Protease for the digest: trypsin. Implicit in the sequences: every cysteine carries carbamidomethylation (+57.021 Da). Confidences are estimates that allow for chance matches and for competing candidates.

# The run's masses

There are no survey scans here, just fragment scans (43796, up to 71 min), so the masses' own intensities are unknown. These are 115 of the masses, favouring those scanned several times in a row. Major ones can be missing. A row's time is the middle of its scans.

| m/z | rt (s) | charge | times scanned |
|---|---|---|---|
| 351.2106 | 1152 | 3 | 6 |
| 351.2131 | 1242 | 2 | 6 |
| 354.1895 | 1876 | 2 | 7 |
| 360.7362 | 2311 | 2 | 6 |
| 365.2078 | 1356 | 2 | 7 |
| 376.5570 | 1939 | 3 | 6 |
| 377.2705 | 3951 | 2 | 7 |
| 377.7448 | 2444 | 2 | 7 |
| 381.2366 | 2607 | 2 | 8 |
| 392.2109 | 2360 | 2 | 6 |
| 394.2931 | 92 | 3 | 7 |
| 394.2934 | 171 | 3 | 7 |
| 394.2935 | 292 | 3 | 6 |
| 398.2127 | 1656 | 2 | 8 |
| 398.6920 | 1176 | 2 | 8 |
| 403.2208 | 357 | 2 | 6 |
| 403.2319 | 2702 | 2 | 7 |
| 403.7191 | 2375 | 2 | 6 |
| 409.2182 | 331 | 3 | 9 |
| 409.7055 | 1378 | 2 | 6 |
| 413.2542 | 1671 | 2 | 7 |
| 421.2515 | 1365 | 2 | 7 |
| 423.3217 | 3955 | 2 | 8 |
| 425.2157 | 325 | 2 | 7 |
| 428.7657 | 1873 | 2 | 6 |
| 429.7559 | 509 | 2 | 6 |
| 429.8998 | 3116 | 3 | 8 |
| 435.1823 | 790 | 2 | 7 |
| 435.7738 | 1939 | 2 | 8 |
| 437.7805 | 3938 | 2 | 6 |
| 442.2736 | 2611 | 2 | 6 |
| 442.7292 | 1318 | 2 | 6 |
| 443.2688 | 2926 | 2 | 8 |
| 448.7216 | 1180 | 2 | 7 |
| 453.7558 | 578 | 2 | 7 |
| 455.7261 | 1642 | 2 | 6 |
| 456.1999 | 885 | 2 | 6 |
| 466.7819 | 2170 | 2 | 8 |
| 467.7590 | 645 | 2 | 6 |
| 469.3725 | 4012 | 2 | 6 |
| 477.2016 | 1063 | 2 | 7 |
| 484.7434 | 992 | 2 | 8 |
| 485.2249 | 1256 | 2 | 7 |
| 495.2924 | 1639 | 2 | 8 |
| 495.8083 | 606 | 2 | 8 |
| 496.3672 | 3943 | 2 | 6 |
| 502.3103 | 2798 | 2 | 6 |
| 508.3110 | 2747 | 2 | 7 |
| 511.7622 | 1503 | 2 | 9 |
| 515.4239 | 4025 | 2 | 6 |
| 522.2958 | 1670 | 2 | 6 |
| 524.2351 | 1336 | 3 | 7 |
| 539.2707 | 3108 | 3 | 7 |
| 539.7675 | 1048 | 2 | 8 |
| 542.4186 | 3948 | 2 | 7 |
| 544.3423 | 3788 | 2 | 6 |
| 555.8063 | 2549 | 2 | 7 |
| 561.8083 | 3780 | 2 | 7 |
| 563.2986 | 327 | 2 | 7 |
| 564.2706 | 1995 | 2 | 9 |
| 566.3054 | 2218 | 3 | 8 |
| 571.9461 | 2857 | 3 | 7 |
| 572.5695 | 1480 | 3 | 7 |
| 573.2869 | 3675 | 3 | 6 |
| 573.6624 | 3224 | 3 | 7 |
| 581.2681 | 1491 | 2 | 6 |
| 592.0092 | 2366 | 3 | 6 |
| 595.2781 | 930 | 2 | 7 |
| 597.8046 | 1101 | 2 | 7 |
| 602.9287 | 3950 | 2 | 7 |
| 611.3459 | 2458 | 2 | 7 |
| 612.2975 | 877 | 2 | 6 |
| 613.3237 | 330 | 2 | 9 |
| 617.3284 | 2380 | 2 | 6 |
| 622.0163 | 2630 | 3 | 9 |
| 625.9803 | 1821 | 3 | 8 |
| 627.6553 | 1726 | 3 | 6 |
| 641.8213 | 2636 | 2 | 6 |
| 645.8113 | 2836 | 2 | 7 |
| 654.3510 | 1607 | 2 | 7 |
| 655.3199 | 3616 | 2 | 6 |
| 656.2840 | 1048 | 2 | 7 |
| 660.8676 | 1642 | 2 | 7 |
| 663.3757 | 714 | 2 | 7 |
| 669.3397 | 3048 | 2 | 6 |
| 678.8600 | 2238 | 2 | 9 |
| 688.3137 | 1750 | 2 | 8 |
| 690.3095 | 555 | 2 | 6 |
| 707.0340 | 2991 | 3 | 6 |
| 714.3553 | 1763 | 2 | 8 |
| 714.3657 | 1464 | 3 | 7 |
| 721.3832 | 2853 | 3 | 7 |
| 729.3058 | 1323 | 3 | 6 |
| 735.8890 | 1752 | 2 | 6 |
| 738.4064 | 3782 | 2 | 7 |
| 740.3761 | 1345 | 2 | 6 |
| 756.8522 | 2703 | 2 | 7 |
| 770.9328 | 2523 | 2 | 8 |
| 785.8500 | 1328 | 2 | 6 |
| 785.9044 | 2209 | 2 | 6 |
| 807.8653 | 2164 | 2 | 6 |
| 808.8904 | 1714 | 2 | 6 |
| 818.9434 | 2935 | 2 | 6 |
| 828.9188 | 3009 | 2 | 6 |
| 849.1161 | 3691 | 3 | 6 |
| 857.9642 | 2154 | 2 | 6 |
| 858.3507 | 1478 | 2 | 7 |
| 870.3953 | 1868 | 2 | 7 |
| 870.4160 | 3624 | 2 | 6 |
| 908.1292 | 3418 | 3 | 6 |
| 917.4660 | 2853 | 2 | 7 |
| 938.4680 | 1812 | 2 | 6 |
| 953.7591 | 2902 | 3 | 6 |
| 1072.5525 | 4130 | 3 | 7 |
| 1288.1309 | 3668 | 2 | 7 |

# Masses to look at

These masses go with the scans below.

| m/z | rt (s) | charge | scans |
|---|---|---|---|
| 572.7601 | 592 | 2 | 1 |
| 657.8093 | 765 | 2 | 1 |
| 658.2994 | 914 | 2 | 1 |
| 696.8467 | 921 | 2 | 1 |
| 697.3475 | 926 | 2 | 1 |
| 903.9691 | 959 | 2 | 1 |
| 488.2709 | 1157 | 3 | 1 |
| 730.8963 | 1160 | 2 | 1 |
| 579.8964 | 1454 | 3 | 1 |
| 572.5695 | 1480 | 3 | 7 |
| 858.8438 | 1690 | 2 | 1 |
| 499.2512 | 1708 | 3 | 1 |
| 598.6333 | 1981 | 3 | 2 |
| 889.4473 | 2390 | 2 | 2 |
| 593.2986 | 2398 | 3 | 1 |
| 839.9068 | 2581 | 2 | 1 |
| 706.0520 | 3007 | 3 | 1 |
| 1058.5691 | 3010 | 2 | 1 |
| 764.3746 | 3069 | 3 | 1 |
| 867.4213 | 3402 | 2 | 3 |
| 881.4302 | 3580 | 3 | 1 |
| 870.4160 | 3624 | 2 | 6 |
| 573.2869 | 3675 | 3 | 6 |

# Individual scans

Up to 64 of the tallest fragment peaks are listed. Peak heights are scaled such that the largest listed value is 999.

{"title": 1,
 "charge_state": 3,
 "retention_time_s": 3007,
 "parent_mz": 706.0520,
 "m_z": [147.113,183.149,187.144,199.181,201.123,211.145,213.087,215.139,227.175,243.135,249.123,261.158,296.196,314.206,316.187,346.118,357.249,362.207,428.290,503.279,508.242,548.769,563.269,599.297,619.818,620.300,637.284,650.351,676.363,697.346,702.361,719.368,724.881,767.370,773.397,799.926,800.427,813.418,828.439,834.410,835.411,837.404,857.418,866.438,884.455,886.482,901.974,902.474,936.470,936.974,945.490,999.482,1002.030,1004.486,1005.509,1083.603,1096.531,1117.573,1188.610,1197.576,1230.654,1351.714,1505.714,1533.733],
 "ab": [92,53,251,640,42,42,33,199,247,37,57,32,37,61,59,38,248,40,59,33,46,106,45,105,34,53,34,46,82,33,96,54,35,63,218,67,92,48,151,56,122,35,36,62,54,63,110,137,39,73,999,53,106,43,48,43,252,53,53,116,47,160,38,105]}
Peak annotations:
  147.113 y1
  183.149 int(PI-CO)
  199.181 a2
  201.123 int(IS)
  211.145 int(PI)
  227.175 b2
  261.158 int(FL)
  296.196 b3-H2O
  314.206 b3
  346.118 int(ACN)
  357.249 y3
  428.290 y4
  702.361 y6
  773.397 y7
  799.926 y14^2
  800.427 y14^2 13C
  828.439 y15^2
  886.482 y8
  901.974 y16^2
  902.474 y16^2 13C
  936.974 y17-NH3^2
  945.490 y17^2
  1002.030 y18^2
  1083.603 b10
  1230.654 b11
Putative IDs:
1. IISFGPRPTNFLACNAPIK (prob. 99%)

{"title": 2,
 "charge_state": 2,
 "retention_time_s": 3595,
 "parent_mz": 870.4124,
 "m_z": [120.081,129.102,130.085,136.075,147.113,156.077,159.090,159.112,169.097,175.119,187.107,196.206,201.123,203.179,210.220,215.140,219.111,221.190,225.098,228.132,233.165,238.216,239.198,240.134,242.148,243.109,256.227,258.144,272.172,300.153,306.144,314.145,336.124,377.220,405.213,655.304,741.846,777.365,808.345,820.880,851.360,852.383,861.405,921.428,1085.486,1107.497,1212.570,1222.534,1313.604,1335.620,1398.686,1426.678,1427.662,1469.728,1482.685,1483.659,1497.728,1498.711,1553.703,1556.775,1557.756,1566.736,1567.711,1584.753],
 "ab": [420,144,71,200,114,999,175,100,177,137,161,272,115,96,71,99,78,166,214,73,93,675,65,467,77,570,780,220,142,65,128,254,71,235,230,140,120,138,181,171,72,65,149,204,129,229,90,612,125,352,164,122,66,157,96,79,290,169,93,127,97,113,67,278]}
Peak annotations:
  120.081 immonium F
  156.077 y1
  159.090 immonium W
  159.112 a2
  169.097 b2-H2O
  187.107 b2
  215.140 int(TI)
  219.111 int(AF)
  225.098 y2-H2O
  240.134 b3-H2O
  243.109 y2
  258.144 b3
  306.144 int(SAF)
  314.145 y3
  377.220 a4
  405.213 b4
  741.846 y12^2
  777.365 y13^2
  808.345 y7
  820.880 y14^2
  861.405 parent-H2O^2
  921.428 y8
  1107.497 y9
  1222.534 y10
  1313.604 b11
  1335.620 y11
  1398.686 a12
  1426.678 b12
  1469.728 a13
  1482.685 y12
  1497.728 b13
  1566.736 b14-H2O
  1584.753 b14
Putative IDs:
1. VSAFIDWIEETIASH with a sodium ion in place of a proton (+21.982 Da); the site is not settled (prob. 90%)

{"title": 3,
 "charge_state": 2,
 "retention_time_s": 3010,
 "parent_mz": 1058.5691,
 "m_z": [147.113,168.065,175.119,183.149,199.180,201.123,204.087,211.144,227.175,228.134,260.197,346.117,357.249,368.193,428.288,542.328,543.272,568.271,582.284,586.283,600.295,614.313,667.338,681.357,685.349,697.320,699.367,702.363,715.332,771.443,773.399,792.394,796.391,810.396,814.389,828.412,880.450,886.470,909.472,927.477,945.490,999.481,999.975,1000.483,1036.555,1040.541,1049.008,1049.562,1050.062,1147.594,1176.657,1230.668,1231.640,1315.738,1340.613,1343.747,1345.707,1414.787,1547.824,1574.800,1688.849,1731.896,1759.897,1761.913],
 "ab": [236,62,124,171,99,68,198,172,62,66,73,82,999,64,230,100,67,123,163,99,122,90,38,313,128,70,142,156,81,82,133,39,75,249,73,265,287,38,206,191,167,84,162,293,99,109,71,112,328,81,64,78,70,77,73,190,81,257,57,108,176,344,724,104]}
The same neutral mass as scan 1, at another charge and at about the same time. Recurring here: scan 1's b11, y1, y3, y4, y6, y7, y8 and y17^2.
Peak annotations:
  147.113 y1
  183.149 int(PI-CO)
  199.180 a2
  201.123 int(IS)
  211.144 int(PI)
  227.175 b2
  260.197 y2
  346.117 int(ACN)
  357.249 y3
  428.288 y4
  542.328 y5
  702.363 y6
  771.443 b7
  773.399 y7
  880.450 b16^2
  886.470 y8
  945.490 y17^2
  1049.562 parent-H2O^2
  1050.062 parent-NH3^2
  1147.594 y10
  1230.668 b11
  1343.747 b12
  1345.707 y12
  1414.787 b13
  1574.800 b14
  1688.849 b15
  1731.896 a16
  1759.897 b16
Putative IDs:
1. IISFGPRPTNFLACNAPIK (prob. 99%)

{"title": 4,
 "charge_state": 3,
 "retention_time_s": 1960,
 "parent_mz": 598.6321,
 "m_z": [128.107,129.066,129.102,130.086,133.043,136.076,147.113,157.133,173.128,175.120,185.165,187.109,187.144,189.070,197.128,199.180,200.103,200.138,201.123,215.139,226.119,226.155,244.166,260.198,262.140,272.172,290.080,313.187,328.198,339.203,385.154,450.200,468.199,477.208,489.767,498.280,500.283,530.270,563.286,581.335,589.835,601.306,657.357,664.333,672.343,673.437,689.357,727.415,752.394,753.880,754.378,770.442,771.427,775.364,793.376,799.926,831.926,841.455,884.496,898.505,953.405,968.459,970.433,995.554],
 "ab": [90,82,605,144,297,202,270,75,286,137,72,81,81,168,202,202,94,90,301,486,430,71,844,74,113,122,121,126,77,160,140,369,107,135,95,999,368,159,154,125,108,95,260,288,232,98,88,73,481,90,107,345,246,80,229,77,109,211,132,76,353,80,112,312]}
Peak annotations:
  129.102 y1-H2O
  130.086 y1-NH3
  147.113 y1
  187.144 y3^2
  189.070 b2
  260.198 y2
  657.357 y13-CH4SO^2
  689.357 y13^2
  753.880 y14^2
  754.378 y14^2 13C
  799.926 y16-CH4SO^2
  831.926 y16^2
Putative IDs:
1. MGVEETGM(ox)GNVGDKILK (prob. 90%)

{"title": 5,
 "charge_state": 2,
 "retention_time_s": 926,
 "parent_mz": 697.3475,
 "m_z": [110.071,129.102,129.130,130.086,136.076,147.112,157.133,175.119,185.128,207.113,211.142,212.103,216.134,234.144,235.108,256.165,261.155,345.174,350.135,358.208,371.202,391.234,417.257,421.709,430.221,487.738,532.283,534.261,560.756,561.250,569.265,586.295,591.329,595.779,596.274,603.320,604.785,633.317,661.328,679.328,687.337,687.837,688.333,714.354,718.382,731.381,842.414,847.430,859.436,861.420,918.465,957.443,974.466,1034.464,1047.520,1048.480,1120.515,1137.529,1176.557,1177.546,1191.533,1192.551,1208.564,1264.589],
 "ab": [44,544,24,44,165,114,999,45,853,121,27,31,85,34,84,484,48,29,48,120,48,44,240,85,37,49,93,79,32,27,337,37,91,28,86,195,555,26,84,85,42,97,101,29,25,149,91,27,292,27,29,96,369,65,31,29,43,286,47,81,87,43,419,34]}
Peak annotations:
  129.102 y1-H2O
  130.086 y1-NH3
  136.076 immonium Y
  147.112 y1
  157.133 a2
  185.128 b2
  207.113 int(AY-CO)
  235.108 int(AY)
  256.165 b3
  261.155 y2
  350.135 int(AYD)
  417.257 y3
  421.709 y7-NH3^2
  430.221 y7^2
  487.738 y8^2
  532.283 y4
  534.261 b5
  560.756 y9-NH3^2
  569.265 y9^2
  586.295 y5-NH3
  595.779 y10-H2O^2
  596.274 y10-NH3^2
  603.320 y5
  604.785 y10^2
  661.328 y11^2
  687.837 parent-H2O^2
  688.333 parent-NH3^2
  714.354 y6-NH3
  731.381 y6
  842.414 y7-NH3
  859.436 y7
  957.443 y8-NH3
  974.466 y8
  1137.529 y9
  1191.533 y10-NH3
  1208.564 y10
Putative IDs:
1. AIAYDQQADRNK as its M+1 isotope (prob. 99%)

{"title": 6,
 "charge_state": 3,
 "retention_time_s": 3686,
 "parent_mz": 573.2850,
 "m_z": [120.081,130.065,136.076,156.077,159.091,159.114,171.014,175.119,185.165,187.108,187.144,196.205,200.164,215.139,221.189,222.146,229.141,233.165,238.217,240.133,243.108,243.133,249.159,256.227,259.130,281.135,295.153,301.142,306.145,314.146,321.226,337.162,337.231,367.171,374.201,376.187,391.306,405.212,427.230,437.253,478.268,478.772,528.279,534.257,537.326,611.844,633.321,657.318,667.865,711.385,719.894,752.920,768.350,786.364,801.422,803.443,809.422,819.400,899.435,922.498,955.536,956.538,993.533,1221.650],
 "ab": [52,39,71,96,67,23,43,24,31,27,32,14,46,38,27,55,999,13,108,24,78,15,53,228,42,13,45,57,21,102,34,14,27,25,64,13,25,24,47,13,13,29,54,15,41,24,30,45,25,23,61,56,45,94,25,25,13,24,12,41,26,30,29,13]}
Against scan 2, this peptide measures about 21.98 Da lighter. Shared peaks include that scan's b2, b4, y1, y2 and y3. Shifted by that mass: scan 2's y7 to 786.364, y8 to 899.435.
Peak annotations:
  120.081 immonium F
  156.077 y1
  159.091 immonium W
  159.114 a2
  187.108 b2
  240.133 b3-H2O
  243.108 y2
  306.145 int(SAF)
  314.146 y3
  376.187 int(FID)
  405.212 b4
  427.230 y4
  528.279 y5
  534.257 y9-H2O^2
  633.321 b6
  657.318 y6
  768.350 y7-H2O
  786.364 y7
  819.400 b7
  899.435 y8
Putative IDs:
1. VSAFIDWIEETIASH (prob. 99%)

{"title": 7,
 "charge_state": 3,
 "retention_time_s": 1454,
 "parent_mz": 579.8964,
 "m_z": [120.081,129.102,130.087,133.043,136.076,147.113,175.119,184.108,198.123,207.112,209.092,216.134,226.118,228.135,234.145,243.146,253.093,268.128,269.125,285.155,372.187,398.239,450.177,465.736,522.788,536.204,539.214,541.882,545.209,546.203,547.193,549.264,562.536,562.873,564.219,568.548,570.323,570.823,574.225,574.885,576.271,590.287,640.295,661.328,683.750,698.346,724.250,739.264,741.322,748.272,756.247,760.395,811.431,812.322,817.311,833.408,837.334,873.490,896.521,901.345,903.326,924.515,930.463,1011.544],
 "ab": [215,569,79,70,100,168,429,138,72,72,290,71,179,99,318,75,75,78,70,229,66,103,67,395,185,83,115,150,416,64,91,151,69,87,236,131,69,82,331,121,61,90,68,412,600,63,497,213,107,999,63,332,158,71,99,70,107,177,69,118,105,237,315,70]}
Peak annotations:
  120.081 immonium F
  133.043 immonium C(cam)
  175.119 y1
  226.118 b2-NH3
  243.146 b2
  372.187 b3
  450.177 y3
  541.882 y12^3
  547.193 y4-NH3
  564.219 y4
  574.225 parent-NH3^3
  683.750 y10^2
  724.250 y5
  739.264 y11-H2O^2
  748.272 y11^2
  812.322 y12^2
  837.334 y6
  901.345 b7
Putative IDs:
1. NKECEAFICNCDR with a sodium ion in place of a proton (+21.982 Da) (unlocalised) (prob. 90%)

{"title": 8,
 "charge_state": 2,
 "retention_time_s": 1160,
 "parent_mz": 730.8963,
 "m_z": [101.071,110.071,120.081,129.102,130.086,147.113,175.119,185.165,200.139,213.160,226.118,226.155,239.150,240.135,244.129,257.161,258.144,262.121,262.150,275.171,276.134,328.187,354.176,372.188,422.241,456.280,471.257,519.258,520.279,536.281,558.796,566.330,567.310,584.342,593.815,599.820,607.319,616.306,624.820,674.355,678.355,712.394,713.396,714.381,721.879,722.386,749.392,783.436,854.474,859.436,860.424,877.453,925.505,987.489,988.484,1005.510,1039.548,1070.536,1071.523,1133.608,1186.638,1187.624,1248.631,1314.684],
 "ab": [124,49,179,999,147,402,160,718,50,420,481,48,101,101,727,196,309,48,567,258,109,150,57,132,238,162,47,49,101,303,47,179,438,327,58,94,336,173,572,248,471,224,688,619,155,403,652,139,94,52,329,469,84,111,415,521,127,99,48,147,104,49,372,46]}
Peak annotations:
  101.071 immonium Q
  120.081 immonium F
  129.102 y1-H2O
  130.086 y1-NH3
  147.113 y1
  185.165 a2
  213.160 b2
  244.129 int(DK)
  257.161 y2-H2O
  258.144 y2-NH3
  262.121 int(NF)
  275.171 y2
  276.134 int(FQ)
  328.187 b3
  372.188 int(DKQ)
  422.241 y3
  456.280 b4
  471.257 int(VDKQ)
  519.258 y4-NH3
  520.279 b10^2
  536.281 y4
  558.796 y10-NH3^2
  566.330 b5-H2O
  567.310 y10^2
  584.342 b5
  593.815 b11^2
  607.319 y5
  616.306 y11-NH3^2
  624.820 y11^2
  674.355 y12^2
  678.355 y6
  712.394 b6
  722.386 parent-NH3^2
  749.392 y7
  783.436 b7
  854.474 b8
  860.424 y8-NH3
  877.453 y8
  925.505 b9
  988.484 y9-NH3
  1005.510 y9
  1039.548 b10
  1133.608 y10
  1248.631 y11
  1314.684 b12
Putative IDs:
1. IVDKQQAAANFQK (prob. 99%)

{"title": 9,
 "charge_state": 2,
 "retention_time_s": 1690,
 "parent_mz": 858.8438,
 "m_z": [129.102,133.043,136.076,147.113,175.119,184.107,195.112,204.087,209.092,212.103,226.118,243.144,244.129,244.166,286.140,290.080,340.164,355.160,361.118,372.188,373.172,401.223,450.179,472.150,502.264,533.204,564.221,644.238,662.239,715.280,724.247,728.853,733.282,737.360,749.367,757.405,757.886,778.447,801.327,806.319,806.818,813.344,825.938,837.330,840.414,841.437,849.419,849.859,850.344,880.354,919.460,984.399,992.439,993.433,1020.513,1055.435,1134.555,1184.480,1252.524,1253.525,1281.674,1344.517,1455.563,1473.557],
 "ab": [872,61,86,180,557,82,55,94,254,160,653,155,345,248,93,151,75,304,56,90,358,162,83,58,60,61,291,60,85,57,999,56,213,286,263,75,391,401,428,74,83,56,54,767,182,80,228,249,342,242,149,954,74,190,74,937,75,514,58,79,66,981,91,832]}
Against scan 7, the neutral mass is about 20.99 Da lighter. The peaks in common include scan 7's y1, y3, y4, y5 and y6. Moved by the same mass: scan 7's b7 to 880.354.
Peak annotations:
  133.043 immonium C(cam)
  175.119 y1
  226.118 b2-H2O
  244.129 b2
  290.080 int(EC)
  355.160 b3-H2O
  361.118 int(CEA)
  373.172 b3
  450.179 y3
  533.204 b4
  564.221 y4
  644.238 b5-H2O
  662.239 b5
  715.280 b6-H2O
  724.247 y5
  733.282 b6
  801.327 y12^2
  837.330 y6
  850.344 parent-NH3^2
  880.354 b7
  984.399 y7
  993.433 b8
  1055.435 y8
  1184.480 y9
  1344.517 y10
  1455.563 y11-H2O
  1473.557 y11
Putative IDs:
1. N(deam)KECEAFICNCDR (prob. 99%)

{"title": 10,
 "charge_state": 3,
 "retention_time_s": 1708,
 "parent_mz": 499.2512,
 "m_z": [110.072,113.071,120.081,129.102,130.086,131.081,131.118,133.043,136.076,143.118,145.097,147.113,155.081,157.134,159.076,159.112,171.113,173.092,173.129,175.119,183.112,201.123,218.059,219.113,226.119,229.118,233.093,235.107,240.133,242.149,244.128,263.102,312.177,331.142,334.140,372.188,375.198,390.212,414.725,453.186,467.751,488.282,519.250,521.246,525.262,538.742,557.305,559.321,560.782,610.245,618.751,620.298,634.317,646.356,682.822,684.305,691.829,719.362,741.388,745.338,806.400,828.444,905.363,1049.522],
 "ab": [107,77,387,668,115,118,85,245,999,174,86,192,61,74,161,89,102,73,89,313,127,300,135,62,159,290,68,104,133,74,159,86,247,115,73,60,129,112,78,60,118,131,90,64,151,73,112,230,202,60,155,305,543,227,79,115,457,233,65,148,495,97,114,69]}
Peak annotations:
  120.081 immonium F
  175.119 y1
  201.123 a2
  229.118 b2
  334.140 int(DFA)
  390.212 y3
  467.751 y8^2
  519.250 y4
  525.262 y9^2
  560.782 y10^2
  620.298 y5
  634.317 y11^2
  682.822 y12-H2O^2
  691.829 y12^2
  719.362 y6
  806.400 y7
  1049.522 y9
Putative IDs:
1. IDFADKSVTENTR (prob. 99%)

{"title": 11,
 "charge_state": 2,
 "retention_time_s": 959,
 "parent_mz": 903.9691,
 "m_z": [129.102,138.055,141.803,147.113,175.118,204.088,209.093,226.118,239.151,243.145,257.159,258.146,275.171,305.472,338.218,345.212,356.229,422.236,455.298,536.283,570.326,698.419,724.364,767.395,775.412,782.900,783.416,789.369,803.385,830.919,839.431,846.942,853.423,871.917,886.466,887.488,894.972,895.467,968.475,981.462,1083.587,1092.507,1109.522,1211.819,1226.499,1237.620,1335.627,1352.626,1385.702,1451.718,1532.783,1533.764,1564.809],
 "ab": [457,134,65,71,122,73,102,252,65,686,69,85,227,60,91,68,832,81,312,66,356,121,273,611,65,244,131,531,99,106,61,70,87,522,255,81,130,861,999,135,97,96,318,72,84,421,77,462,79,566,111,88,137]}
Peak annotations:
  129.102 y1-H2O
  147.113 y1
  226.118 b2-NH3
  243.145 b2
  257.159 y2-H2O
  258.146 y2-NH3
  275.171 y2
  338.218 b3-H2O
  356.229 b3
  422.236 y3
  455.298 b4
  536.283 y4
  570.326 b5
  698.419 b6
  724.364 y6
  782.900 y13^2
  830.919 b14^2
  846.942 y14^2
  894.972 parent-H2O^2
  895.467 parent-NH3^2
  981.462 y8
  1083.587 b9
  1092.507 y9-NH3
  1109.522 y9
  1237.620 y10
  1335.627 y11-NH3
  1385.702 b12
  1451.718 y12
  1532.783 b13
  1564.809 y13
Putative IDs:
1. NKIVDKQQESTNFQK (prob. 99%)

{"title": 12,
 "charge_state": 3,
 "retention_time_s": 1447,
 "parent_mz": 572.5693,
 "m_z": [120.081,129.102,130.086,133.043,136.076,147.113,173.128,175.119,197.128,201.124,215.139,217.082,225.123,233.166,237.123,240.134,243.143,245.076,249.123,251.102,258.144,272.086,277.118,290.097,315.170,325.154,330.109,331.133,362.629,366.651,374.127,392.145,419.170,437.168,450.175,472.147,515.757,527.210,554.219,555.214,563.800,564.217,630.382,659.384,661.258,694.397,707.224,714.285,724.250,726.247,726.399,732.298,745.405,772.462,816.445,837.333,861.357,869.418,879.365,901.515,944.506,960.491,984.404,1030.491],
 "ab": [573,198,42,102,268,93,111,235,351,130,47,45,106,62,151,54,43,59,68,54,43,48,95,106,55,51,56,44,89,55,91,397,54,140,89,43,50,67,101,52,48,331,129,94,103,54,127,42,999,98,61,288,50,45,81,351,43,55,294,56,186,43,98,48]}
Against scan 9, this peptide measures about 0.99 Da lighter. The peaks in common include that scan's y1, y3, y4, y5, y6 and y7. Moved by the same mass: scan 9's b2 to 243.143, b5 to 661.258, b6 to 732.298, b7 to 879.365.
Peak annotations:
  120.081 immonium F
  133.043 immonium C(cam)
  175.119 y1
  217.082 y3-NH3^2
  240.134 int(KE-H2O)
  243.143 b2
  258.144 int(KE)
  331.133 b5^2
  362.629 y5^2
  366.651 b6^2
  419.170 y6^2
  450.175 y3
  564.217 y4
  661.258 b5
  707.224 y5-NH3
  714.285 b6-H2O
  724.250 y5
  732.298 b6
  837.333 y6
  861.357 b7-H2O
  879.365 b7
  984.404 y7
Putative IDs:
1. NKECEAFICNCDR (prob. 99%)

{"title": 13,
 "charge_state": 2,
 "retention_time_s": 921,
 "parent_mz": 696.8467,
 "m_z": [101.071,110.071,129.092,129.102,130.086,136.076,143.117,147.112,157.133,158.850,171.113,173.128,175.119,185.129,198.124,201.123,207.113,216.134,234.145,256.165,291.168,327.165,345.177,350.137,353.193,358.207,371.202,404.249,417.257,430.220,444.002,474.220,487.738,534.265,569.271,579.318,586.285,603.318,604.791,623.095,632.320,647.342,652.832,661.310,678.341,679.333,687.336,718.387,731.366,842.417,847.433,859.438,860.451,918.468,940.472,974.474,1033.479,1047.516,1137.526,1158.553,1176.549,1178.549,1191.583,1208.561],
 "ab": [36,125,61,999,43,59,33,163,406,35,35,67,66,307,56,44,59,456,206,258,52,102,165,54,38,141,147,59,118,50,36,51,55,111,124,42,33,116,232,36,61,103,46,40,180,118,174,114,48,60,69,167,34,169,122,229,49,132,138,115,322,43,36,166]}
Peak annotations:
  101.071 immonium Q
  129.102 y1-H2O
  130.086 y1-NH3
  136.076 immonium Y
  147.112 y1
  157.133 a2
  185.129 b2
  256.165 b3
  350.137 int(AYD)
  417.257 y3
  430.220 y7^2
  487.738 y8^2
  534.265 b5
  569.271 y9^2
  586.285 y5-NH3
  603.318 y5
  604.791 y10^2
  731.366 y6
  842.417 y7-NH3
  859.438 y7
  974.474 y8
  1137.526 y9
  1208.561 y10
Putative IDs:
1. AIAYDQQADRNK (prob. 99%)

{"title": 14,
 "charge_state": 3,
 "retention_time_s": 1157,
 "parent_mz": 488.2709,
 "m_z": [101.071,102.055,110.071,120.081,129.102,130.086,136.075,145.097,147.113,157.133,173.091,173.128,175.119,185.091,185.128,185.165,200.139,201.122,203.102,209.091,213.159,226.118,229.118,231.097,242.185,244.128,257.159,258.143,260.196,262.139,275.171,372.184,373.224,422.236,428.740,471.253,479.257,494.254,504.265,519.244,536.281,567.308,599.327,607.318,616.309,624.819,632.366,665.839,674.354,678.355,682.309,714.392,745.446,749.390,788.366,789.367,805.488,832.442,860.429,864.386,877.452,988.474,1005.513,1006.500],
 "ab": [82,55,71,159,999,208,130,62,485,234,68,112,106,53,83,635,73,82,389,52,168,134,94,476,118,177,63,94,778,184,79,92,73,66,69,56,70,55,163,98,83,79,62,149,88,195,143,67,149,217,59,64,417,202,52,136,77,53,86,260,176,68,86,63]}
Peak annotations:
  101.071 immonium Q
  120.081 immonium F
  129.102 y1-H2O
  130.086 y1-NH3
  147.113 y1
  185.165 a2
  213.159 b2
  257.159 y2-H2O
  258.143 y2-NH3
  275.171 y2
  422.236 y3
  471.253 int(VDKQ)
  536.281 y4
  567.308 y10^2
  607.318 y5
  616.309 y11-NH3^2
  624.819 y11^2
  665.839 y12-NH3^2
  674.354 y12^2
  678.355 y6
  749.390 y7
  860.429 y8-NH3
  877.452 y8
  988.474 y9-NH3
  1005.513 y9
Putative IDs:
1. IVDKQQAAANFQK as its M+2 isotope (prob. 99%)

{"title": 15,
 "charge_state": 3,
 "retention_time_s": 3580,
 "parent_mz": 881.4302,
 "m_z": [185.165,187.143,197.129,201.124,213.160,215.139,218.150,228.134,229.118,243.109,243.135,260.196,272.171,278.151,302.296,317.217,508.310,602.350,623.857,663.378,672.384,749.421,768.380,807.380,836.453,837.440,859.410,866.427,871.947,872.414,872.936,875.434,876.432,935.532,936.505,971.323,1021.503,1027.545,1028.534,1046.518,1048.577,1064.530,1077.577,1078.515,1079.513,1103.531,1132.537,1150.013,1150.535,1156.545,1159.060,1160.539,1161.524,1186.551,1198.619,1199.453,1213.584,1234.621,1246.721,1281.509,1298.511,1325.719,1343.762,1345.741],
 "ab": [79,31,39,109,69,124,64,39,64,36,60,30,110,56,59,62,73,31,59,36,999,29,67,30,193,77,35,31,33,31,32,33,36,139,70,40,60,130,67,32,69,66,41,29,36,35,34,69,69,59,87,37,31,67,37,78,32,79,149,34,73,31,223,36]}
Peak annotations:
  185.165 int(LV-CO)
  187.143 int(TL-CO)
  197.129 int(VP)
  201.124 y2-NH3
  213.160 int(LV)
  215.139 int(TL)
  218.150 y2
  229.118 int(DI)
  317.217 y3
  602.350 y6
  623.857 y12^2
  663.378 y13-H2O^2
  672.384 y13^2
  749.421 y7
  836.453 y8
  875.434 parent-NH3^3
  935.532 y9
  1199.453 b11
  1246.721 y12
  1281.509 b12-NH3
  1298.511 b12
  1343.762 y13
Putative IDs:
1. DSM(ox)SGTFNDIDVPPTLVSFAVDVAK as its M+1 isotope (prob. 90%)

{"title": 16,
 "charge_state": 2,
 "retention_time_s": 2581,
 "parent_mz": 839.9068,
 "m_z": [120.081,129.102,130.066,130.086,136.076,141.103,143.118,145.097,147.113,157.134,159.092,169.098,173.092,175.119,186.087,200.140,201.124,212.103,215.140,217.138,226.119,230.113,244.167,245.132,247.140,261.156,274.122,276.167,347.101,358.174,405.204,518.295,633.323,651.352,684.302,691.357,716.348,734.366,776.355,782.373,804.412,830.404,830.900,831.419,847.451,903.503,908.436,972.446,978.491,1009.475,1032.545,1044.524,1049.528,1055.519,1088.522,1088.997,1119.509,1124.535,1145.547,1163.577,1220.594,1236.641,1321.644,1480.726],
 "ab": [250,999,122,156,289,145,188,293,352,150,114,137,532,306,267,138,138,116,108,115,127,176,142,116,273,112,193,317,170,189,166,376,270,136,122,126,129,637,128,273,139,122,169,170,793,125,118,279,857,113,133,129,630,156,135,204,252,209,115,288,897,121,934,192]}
Peak annotations:
  145.097 a2
  173.092 b2
  175.119 y1
  186.087 int(GQ)
  212.103 b3-H2O
  215.140 int(LT)
  217.138 int(ML-CO)
  230.113 b3
  245.132 int(ML)
  276.167 y2
  358.174 b4
  518.295 y4
  633.323 y5
  684.302 b8-NH3
  734.366 y6
  830.900 parent-H2O^2
  847.451 y7
  978.491 y8
  1049.528 y9
  1163.577 y10
  1220.594 y11
  1321.644 y12
Putative IDs:
1. TAGQTGNAMLTDLETR (prob. 99%)

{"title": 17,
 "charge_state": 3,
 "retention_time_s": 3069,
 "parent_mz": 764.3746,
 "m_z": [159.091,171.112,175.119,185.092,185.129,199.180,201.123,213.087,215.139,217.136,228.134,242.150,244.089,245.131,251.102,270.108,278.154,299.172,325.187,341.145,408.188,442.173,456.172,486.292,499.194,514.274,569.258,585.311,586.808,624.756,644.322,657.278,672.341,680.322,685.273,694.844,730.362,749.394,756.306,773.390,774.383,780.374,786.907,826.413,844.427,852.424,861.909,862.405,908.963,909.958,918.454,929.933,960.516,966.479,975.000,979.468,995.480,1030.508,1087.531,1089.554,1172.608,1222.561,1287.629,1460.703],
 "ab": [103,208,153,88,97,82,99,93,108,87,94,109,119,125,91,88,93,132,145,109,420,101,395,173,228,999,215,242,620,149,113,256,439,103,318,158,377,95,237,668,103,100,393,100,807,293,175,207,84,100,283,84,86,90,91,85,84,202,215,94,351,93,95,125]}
Peak annotations:
  213.087 b2-H2O
  242.150 int(GIA)
  270.108 b3-H2O
  278.154 y2
  341.145 b4-H2O
  456.172 b5-H2O
  569.258 b6-H2O
  586.808 y11^2
  644.322 y12^2
  694.844 y13^2
  730.362 y14^2
  786.907 y15^2
  852.424 y16^2
  908.963 y17^2
  960.516 y9
  966.479 y18^2
  1030.508 y20^2
  1172.608 y11
  1287.629 y12
Putative IDs:
1. ETGADLMLATDPDADRVGIAMK as its M+1 isotope (prob. 99%)

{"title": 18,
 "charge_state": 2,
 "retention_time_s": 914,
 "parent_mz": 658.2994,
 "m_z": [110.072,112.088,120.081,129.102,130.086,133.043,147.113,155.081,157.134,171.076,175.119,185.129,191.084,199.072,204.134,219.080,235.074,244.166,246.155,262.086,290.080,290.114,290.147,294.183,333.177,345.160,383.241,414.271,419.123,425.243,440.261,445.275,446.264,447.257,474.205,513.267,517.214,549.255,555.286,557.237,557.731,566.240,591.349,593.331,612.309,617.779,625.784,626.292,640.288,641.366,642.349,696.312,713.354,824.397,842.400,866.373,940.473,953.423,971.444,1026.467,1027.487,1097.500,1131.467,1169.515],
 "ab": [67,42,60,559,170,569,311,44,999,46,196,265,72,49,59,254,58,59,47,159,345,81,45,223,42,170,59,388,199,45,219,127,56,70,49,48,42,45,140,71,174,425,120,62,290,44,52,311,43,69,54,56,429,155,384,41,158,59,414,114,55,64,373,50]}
Peak annotations:
  110.072 immonium H
  129.102 y1-H2O
  130.086 y1-NH3
  133.043 immonium C(cam)
  147.113 y1
  157.134 a2
  185.129 b2
  262.086 int(CE-CO)
  290.080 int(CE)
  345.160 b3
  383.241 y3
  419.123 int(CEE)
  440.261 y4
  474.205 b4
  555.286 y5
  557.237 y10-H2O^2
  557.731 y10-NH3^2
  566.240 y10^2
  612.309 y6
  713.354 y7
  824.397 y8-H2O
  842.400 y8
  953.423 y9-H2O
  971.444 y9
  1131.467 y10
Putative IDs:
1. AICEETGN(deam)GHVK (prob. 99%)

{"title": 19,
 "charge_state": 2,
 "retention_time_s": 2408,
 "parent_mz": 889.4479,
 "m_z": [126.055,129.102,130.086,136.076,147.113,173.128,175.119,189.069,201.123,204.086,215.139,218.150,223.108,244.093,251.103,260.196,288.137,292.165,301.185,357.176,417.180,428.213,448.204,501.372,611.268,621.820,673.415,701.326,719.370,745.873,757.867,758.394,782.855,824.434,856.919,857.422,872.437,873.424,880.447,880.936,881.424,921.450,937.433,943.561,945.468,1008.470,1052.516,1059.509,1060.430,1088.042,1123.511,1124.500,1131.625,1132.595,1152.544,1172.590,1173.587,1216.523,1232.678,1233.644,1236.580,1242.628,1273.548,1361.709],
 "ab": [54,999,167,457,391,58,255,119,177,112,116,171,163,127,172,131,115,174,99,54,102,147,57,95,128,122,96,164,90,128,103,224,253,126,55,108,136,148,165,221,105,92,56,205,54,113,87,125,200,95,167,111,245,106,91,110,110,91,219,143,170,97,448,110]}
Relative to scan 4, the neutral mass is about 15.99 Da lighter. Recurring here: that scan's b2, y1 and y2. Shifted by that mass, divided by the ion's charge: that scan's y14^2 to 745.873.
Peak annotations:
  129.102 y1-H2O
  130.086 y1-NH3
  147.113 y1
  189.069 b2
  260.196 y2
  288.137 b3
  417.180 b4
  501.372 y4
  673.415 y6
  745.873 y14^2
  880.447 parent-H2O^2
  880.936 parent-NH3^2
  943.561 y9
  1131.625 y11
  1232.678 y12
  1361.709 y13
Putative IDs:
1. MGVEETGMGNVGDKILK (prob. 99%)

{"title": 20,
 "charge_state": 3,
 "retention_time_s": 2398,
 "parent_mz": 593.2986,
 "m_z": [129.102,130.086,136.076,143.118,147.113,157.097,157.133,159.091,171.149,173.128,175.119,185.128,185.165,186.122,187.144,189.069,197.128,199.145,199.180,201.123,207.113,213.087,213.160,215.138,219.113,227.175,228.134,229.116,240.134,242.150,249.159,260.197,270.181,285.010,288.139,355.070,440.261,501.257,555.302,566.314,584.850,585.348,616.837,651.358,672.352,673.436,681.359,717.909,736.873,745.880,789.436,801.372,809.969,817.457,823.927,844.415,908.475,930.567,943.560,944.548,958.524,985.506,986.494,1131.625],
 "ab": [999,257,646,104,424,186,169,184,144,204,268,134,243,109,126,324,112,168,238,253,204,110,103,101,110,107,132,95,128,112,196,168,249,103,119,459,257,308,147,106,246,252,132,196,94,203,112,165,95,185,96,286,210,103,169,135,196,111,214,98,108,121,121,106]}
The same neutral mass as scan 19, at another charge and at about the same time. Recurring here: scan 19's b2, b3, y1, y2, y9, y11 and y14^2.
Peak annotations:
  129.102 y1-H2O
  130.086 y1-NH3
  147.113 y1
  187.144 y3^2
  189.069 b2
  260.197 y2
  288.139 b3
  566.314 y11^2
  616.837 y12^2
  672.352 y13-H2O^2
  681.359 y13^2
  736.873 y14-H2O^2
  745.880 y14^2
  823.927 y16^2
  943.560 y9
  1131.625 y11
Putative IDs:
1. MGVEETGMGNVGDKILK (prob. 99%)

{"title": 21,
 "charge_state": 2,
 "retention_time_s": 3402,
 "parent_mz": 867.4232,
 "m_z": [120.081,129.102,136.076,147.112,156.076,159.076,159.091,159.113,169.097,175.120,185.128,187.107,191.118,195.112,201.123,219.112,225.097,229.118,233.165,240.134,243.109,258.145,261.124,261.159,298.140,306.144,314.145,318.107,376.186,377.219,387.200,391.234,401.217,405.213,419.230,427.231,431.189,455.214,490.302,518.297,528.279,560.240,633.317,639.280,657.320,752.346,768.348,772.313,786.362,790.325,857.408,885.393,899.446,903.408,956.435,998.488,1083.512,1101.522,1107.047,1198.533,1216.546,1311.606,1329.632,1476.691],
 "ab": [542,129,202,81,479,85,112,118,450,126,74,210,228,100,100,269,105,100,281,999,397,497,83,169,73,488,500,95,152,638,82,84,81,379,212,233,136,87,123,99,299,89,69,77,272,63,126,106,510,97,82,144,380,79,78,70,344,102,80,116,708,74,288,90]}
Compared with scan 6, the neutral mass is about 16.00 Da heavier. The peaks in common include that scan's y1, y2, y3, y4, y5, y6, y7 and y8.
Peak annotations:
  120.081 immonium F
  156.076 y1
  159.076 int(SA)
  159.091 immonium W
  159.113 a2
  169.097 b2-H2O
  185.128 int(IA)
  187.107 b2
  191.118 int(AF-CO)
  201.123 int(ID-CO)
  219.112 int(AF)
  225.097 y2-H2O
  229.118 int(ID)
  233.165 int(FI-CO)
  240.134 b3-H2O
  243.109 y2
  258.145 b3
  261.159 int(FI)
  306.144 int(SAF)
  314.145 y3
  318.107 int(DW(ox))
  376.186 int(FID)
  377.219 a4
  387.200 b4-H2O
  405.213 b4
  419.230 int(SAFI)
  427.231 y4
  431.189 int(IDW(ox))
  490.302 a5
  518.297 b5
  528.279 y5
  633.317 b6
  657.320 y6
  768.348 y7-H2O
  786.362 y7
  899.446 y8
  1083.512 y9-H2O
  1101.522 y9
  1198.533 y10-H2O
  1216.546 y10
  1329.632 y11
  1476.691 y12
Putative IDs:
1. VSAFIDW(ox)IEETIASH (prob. 90%)

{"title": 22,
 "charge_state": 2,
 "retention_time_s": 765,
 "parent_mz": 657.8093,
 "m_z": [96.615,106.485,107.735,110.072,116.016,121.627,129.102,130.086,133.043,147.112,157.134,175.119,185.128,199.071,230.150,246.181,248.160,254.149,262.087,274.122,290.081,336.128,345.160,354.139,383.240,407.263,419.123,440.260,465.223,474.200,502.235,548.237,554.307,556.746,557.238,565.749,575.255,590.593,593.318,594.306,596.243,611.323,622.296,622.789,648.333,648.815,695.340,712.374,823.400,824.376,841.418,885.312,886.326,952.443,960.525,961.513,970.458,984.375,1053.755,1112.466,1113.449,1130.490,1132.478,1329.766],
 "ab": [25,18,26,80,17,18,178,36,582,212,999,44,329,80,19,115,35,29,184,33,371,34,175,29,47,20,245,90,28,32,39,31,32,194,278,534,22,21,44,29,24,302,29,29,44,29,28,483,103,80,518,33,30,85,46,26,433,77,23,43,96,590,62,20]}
Relative to scan 18, this peptide measures about 0.98 Da lighter. The peaks in common include that scan's b2, b3, b4, y1, y3 and y4. Shifted by that mass: scan 18's y5 to 554.307, y6 to 611.323, y7 to 712.374, y8 to 841.418, y9 to 970.458.
Peak annotations:
  110.072 immonium H
  129.102 y1-H2O
  130.086 y1-NH3
  133.043 immonium C(cam)
  147.112 y1
  157.134 a2
  185.128 b2
  246.181 y2
  262.087 int(CE-CO)
  274.122 int(IC)
  290.081 int(CE)
  345.160 b3
  383.240 y3
  419.123 int(CEE)
  440.260 y4
  474.200 b4
  554.307 y5
  556.746 y10-H2O^2
  557.238 y10-NH3^2
  565.749 y10^2
  594.306 y6-NH3
  611.323 y6
  622.296 y11^2
  695.340 y7-NH3
  712.374 y7
  823.400 y8-H2O
  841.418 y8
  952.443 y9-H2O
  970.458 y9
  1112.466 y10-H2O
  1113.449 y10-NH3
  1130.490 y10
Putative IDs:
1. AICEETGNGHVK (prob. 99%)

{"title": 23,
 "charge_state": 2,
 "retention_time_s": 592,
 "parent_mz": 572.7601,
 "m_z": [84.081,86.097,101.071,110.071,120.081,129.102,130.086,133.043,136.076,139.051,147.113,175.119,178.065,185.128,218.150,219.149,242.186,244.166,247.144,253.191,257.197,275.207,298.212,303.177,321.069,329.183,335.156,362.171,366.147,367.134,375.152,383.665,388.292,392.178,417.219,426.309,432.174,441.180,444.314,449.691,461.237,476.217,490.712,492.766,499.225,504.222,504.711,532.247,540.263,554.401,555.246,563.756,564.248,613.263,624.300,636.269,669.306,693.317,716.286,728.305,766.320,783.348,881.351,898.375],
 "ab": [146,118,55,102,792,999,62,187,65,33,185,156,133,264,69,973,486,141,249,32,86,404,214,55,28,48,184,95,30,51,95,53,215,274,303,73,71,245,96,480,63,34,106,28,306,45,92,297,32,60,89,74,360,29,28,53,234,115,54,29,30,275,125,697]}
Peak annotations:
  101.071 immonium Q
  110.071 immonium H
  120.081 immonium F
  175.119 y1
  219.149 a2
  247.144 b2
  303.177 y2
  335.156 y5^2
  362.171 b3
  367.134 int(DNH)
  383.665 y6-NH3^2
  392.178 y6^2
  417.219 y3
  441.180 y7-NH3^2
  449.691 y7^2
  476.217 b4
  490.712 y8-NH3^2
  499.225 y8^2
  532.247 y4
  563.756 parent-H2O^2
  564.248 parent-NH3^2
  669.306 y5
  728.305 b6
  766.320 y6-NH3
  783.348 y6
  881.351 y7-NH3
  898.375 y7
Putative IDs:
1. FVDNHDNQR (prob. 99%)

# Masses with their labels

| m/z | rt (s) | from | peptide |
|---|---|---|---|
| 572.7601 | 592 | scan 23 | FVDNHDNQR |
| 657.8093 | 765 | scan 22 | AICEETGNGHVK |
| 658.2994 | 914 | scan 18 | AICEETGN(deam)GHVK |
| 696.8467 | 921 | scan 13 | AIAYDQQADRNK |
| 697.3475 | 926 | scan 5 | AIAYDQQADRNK as its M+1 isotope |
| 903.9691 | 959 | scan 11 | NKIVDKQQESTNFQK |
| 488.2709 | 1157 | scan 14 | IVDKQQAAANFQK as its M+2 isotope |
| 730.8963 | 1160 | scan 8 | IVDKQQAAANFQK |
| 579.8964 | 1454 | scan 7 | NKECEAFICNCDR and a sodium ion in place of a proton (+21.982 Da), position not fixed by the fragments |
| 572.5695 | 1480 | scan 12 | NKECEAFICNCDR |
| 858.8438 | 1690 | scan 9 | N(deam)KECEAFICNCDR |
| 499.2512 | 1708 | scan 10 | IDFADKSVTENTR |
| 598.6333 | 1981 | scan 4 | MGVEETGM(ox)GNVGDKILK |
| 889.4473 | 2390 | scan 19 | MGVEETGMGNVGDKILK |
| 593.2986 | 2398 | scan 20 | MGVEETGMGNVGDKILK |
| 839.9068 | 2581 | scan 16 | TAGQTGNAMLTDLETR |
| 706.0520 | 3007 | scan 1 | IISFGPRPTNFLACNAPIK |
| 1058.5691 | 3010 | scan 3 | IISFGPRPTNFLACNAPIK |
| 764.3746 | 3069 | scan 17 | ETGADLMLATDPDADRVGIAMK as its M+1 isotope |
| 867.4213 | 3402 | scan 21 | VSAFIDW(ox)IEETIASH |
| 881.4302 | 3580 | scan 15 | DSM(ox)SGTFNDIDVPPTLVSFAVDVAK as its M+1 isotope |
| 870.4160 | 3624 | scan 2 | VSAFIDWIEETIASH plus a sodium ion in place of a proton (+21.982 Da), site not determined |
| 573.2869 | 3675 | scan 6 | VSAFIDWIEETIASH |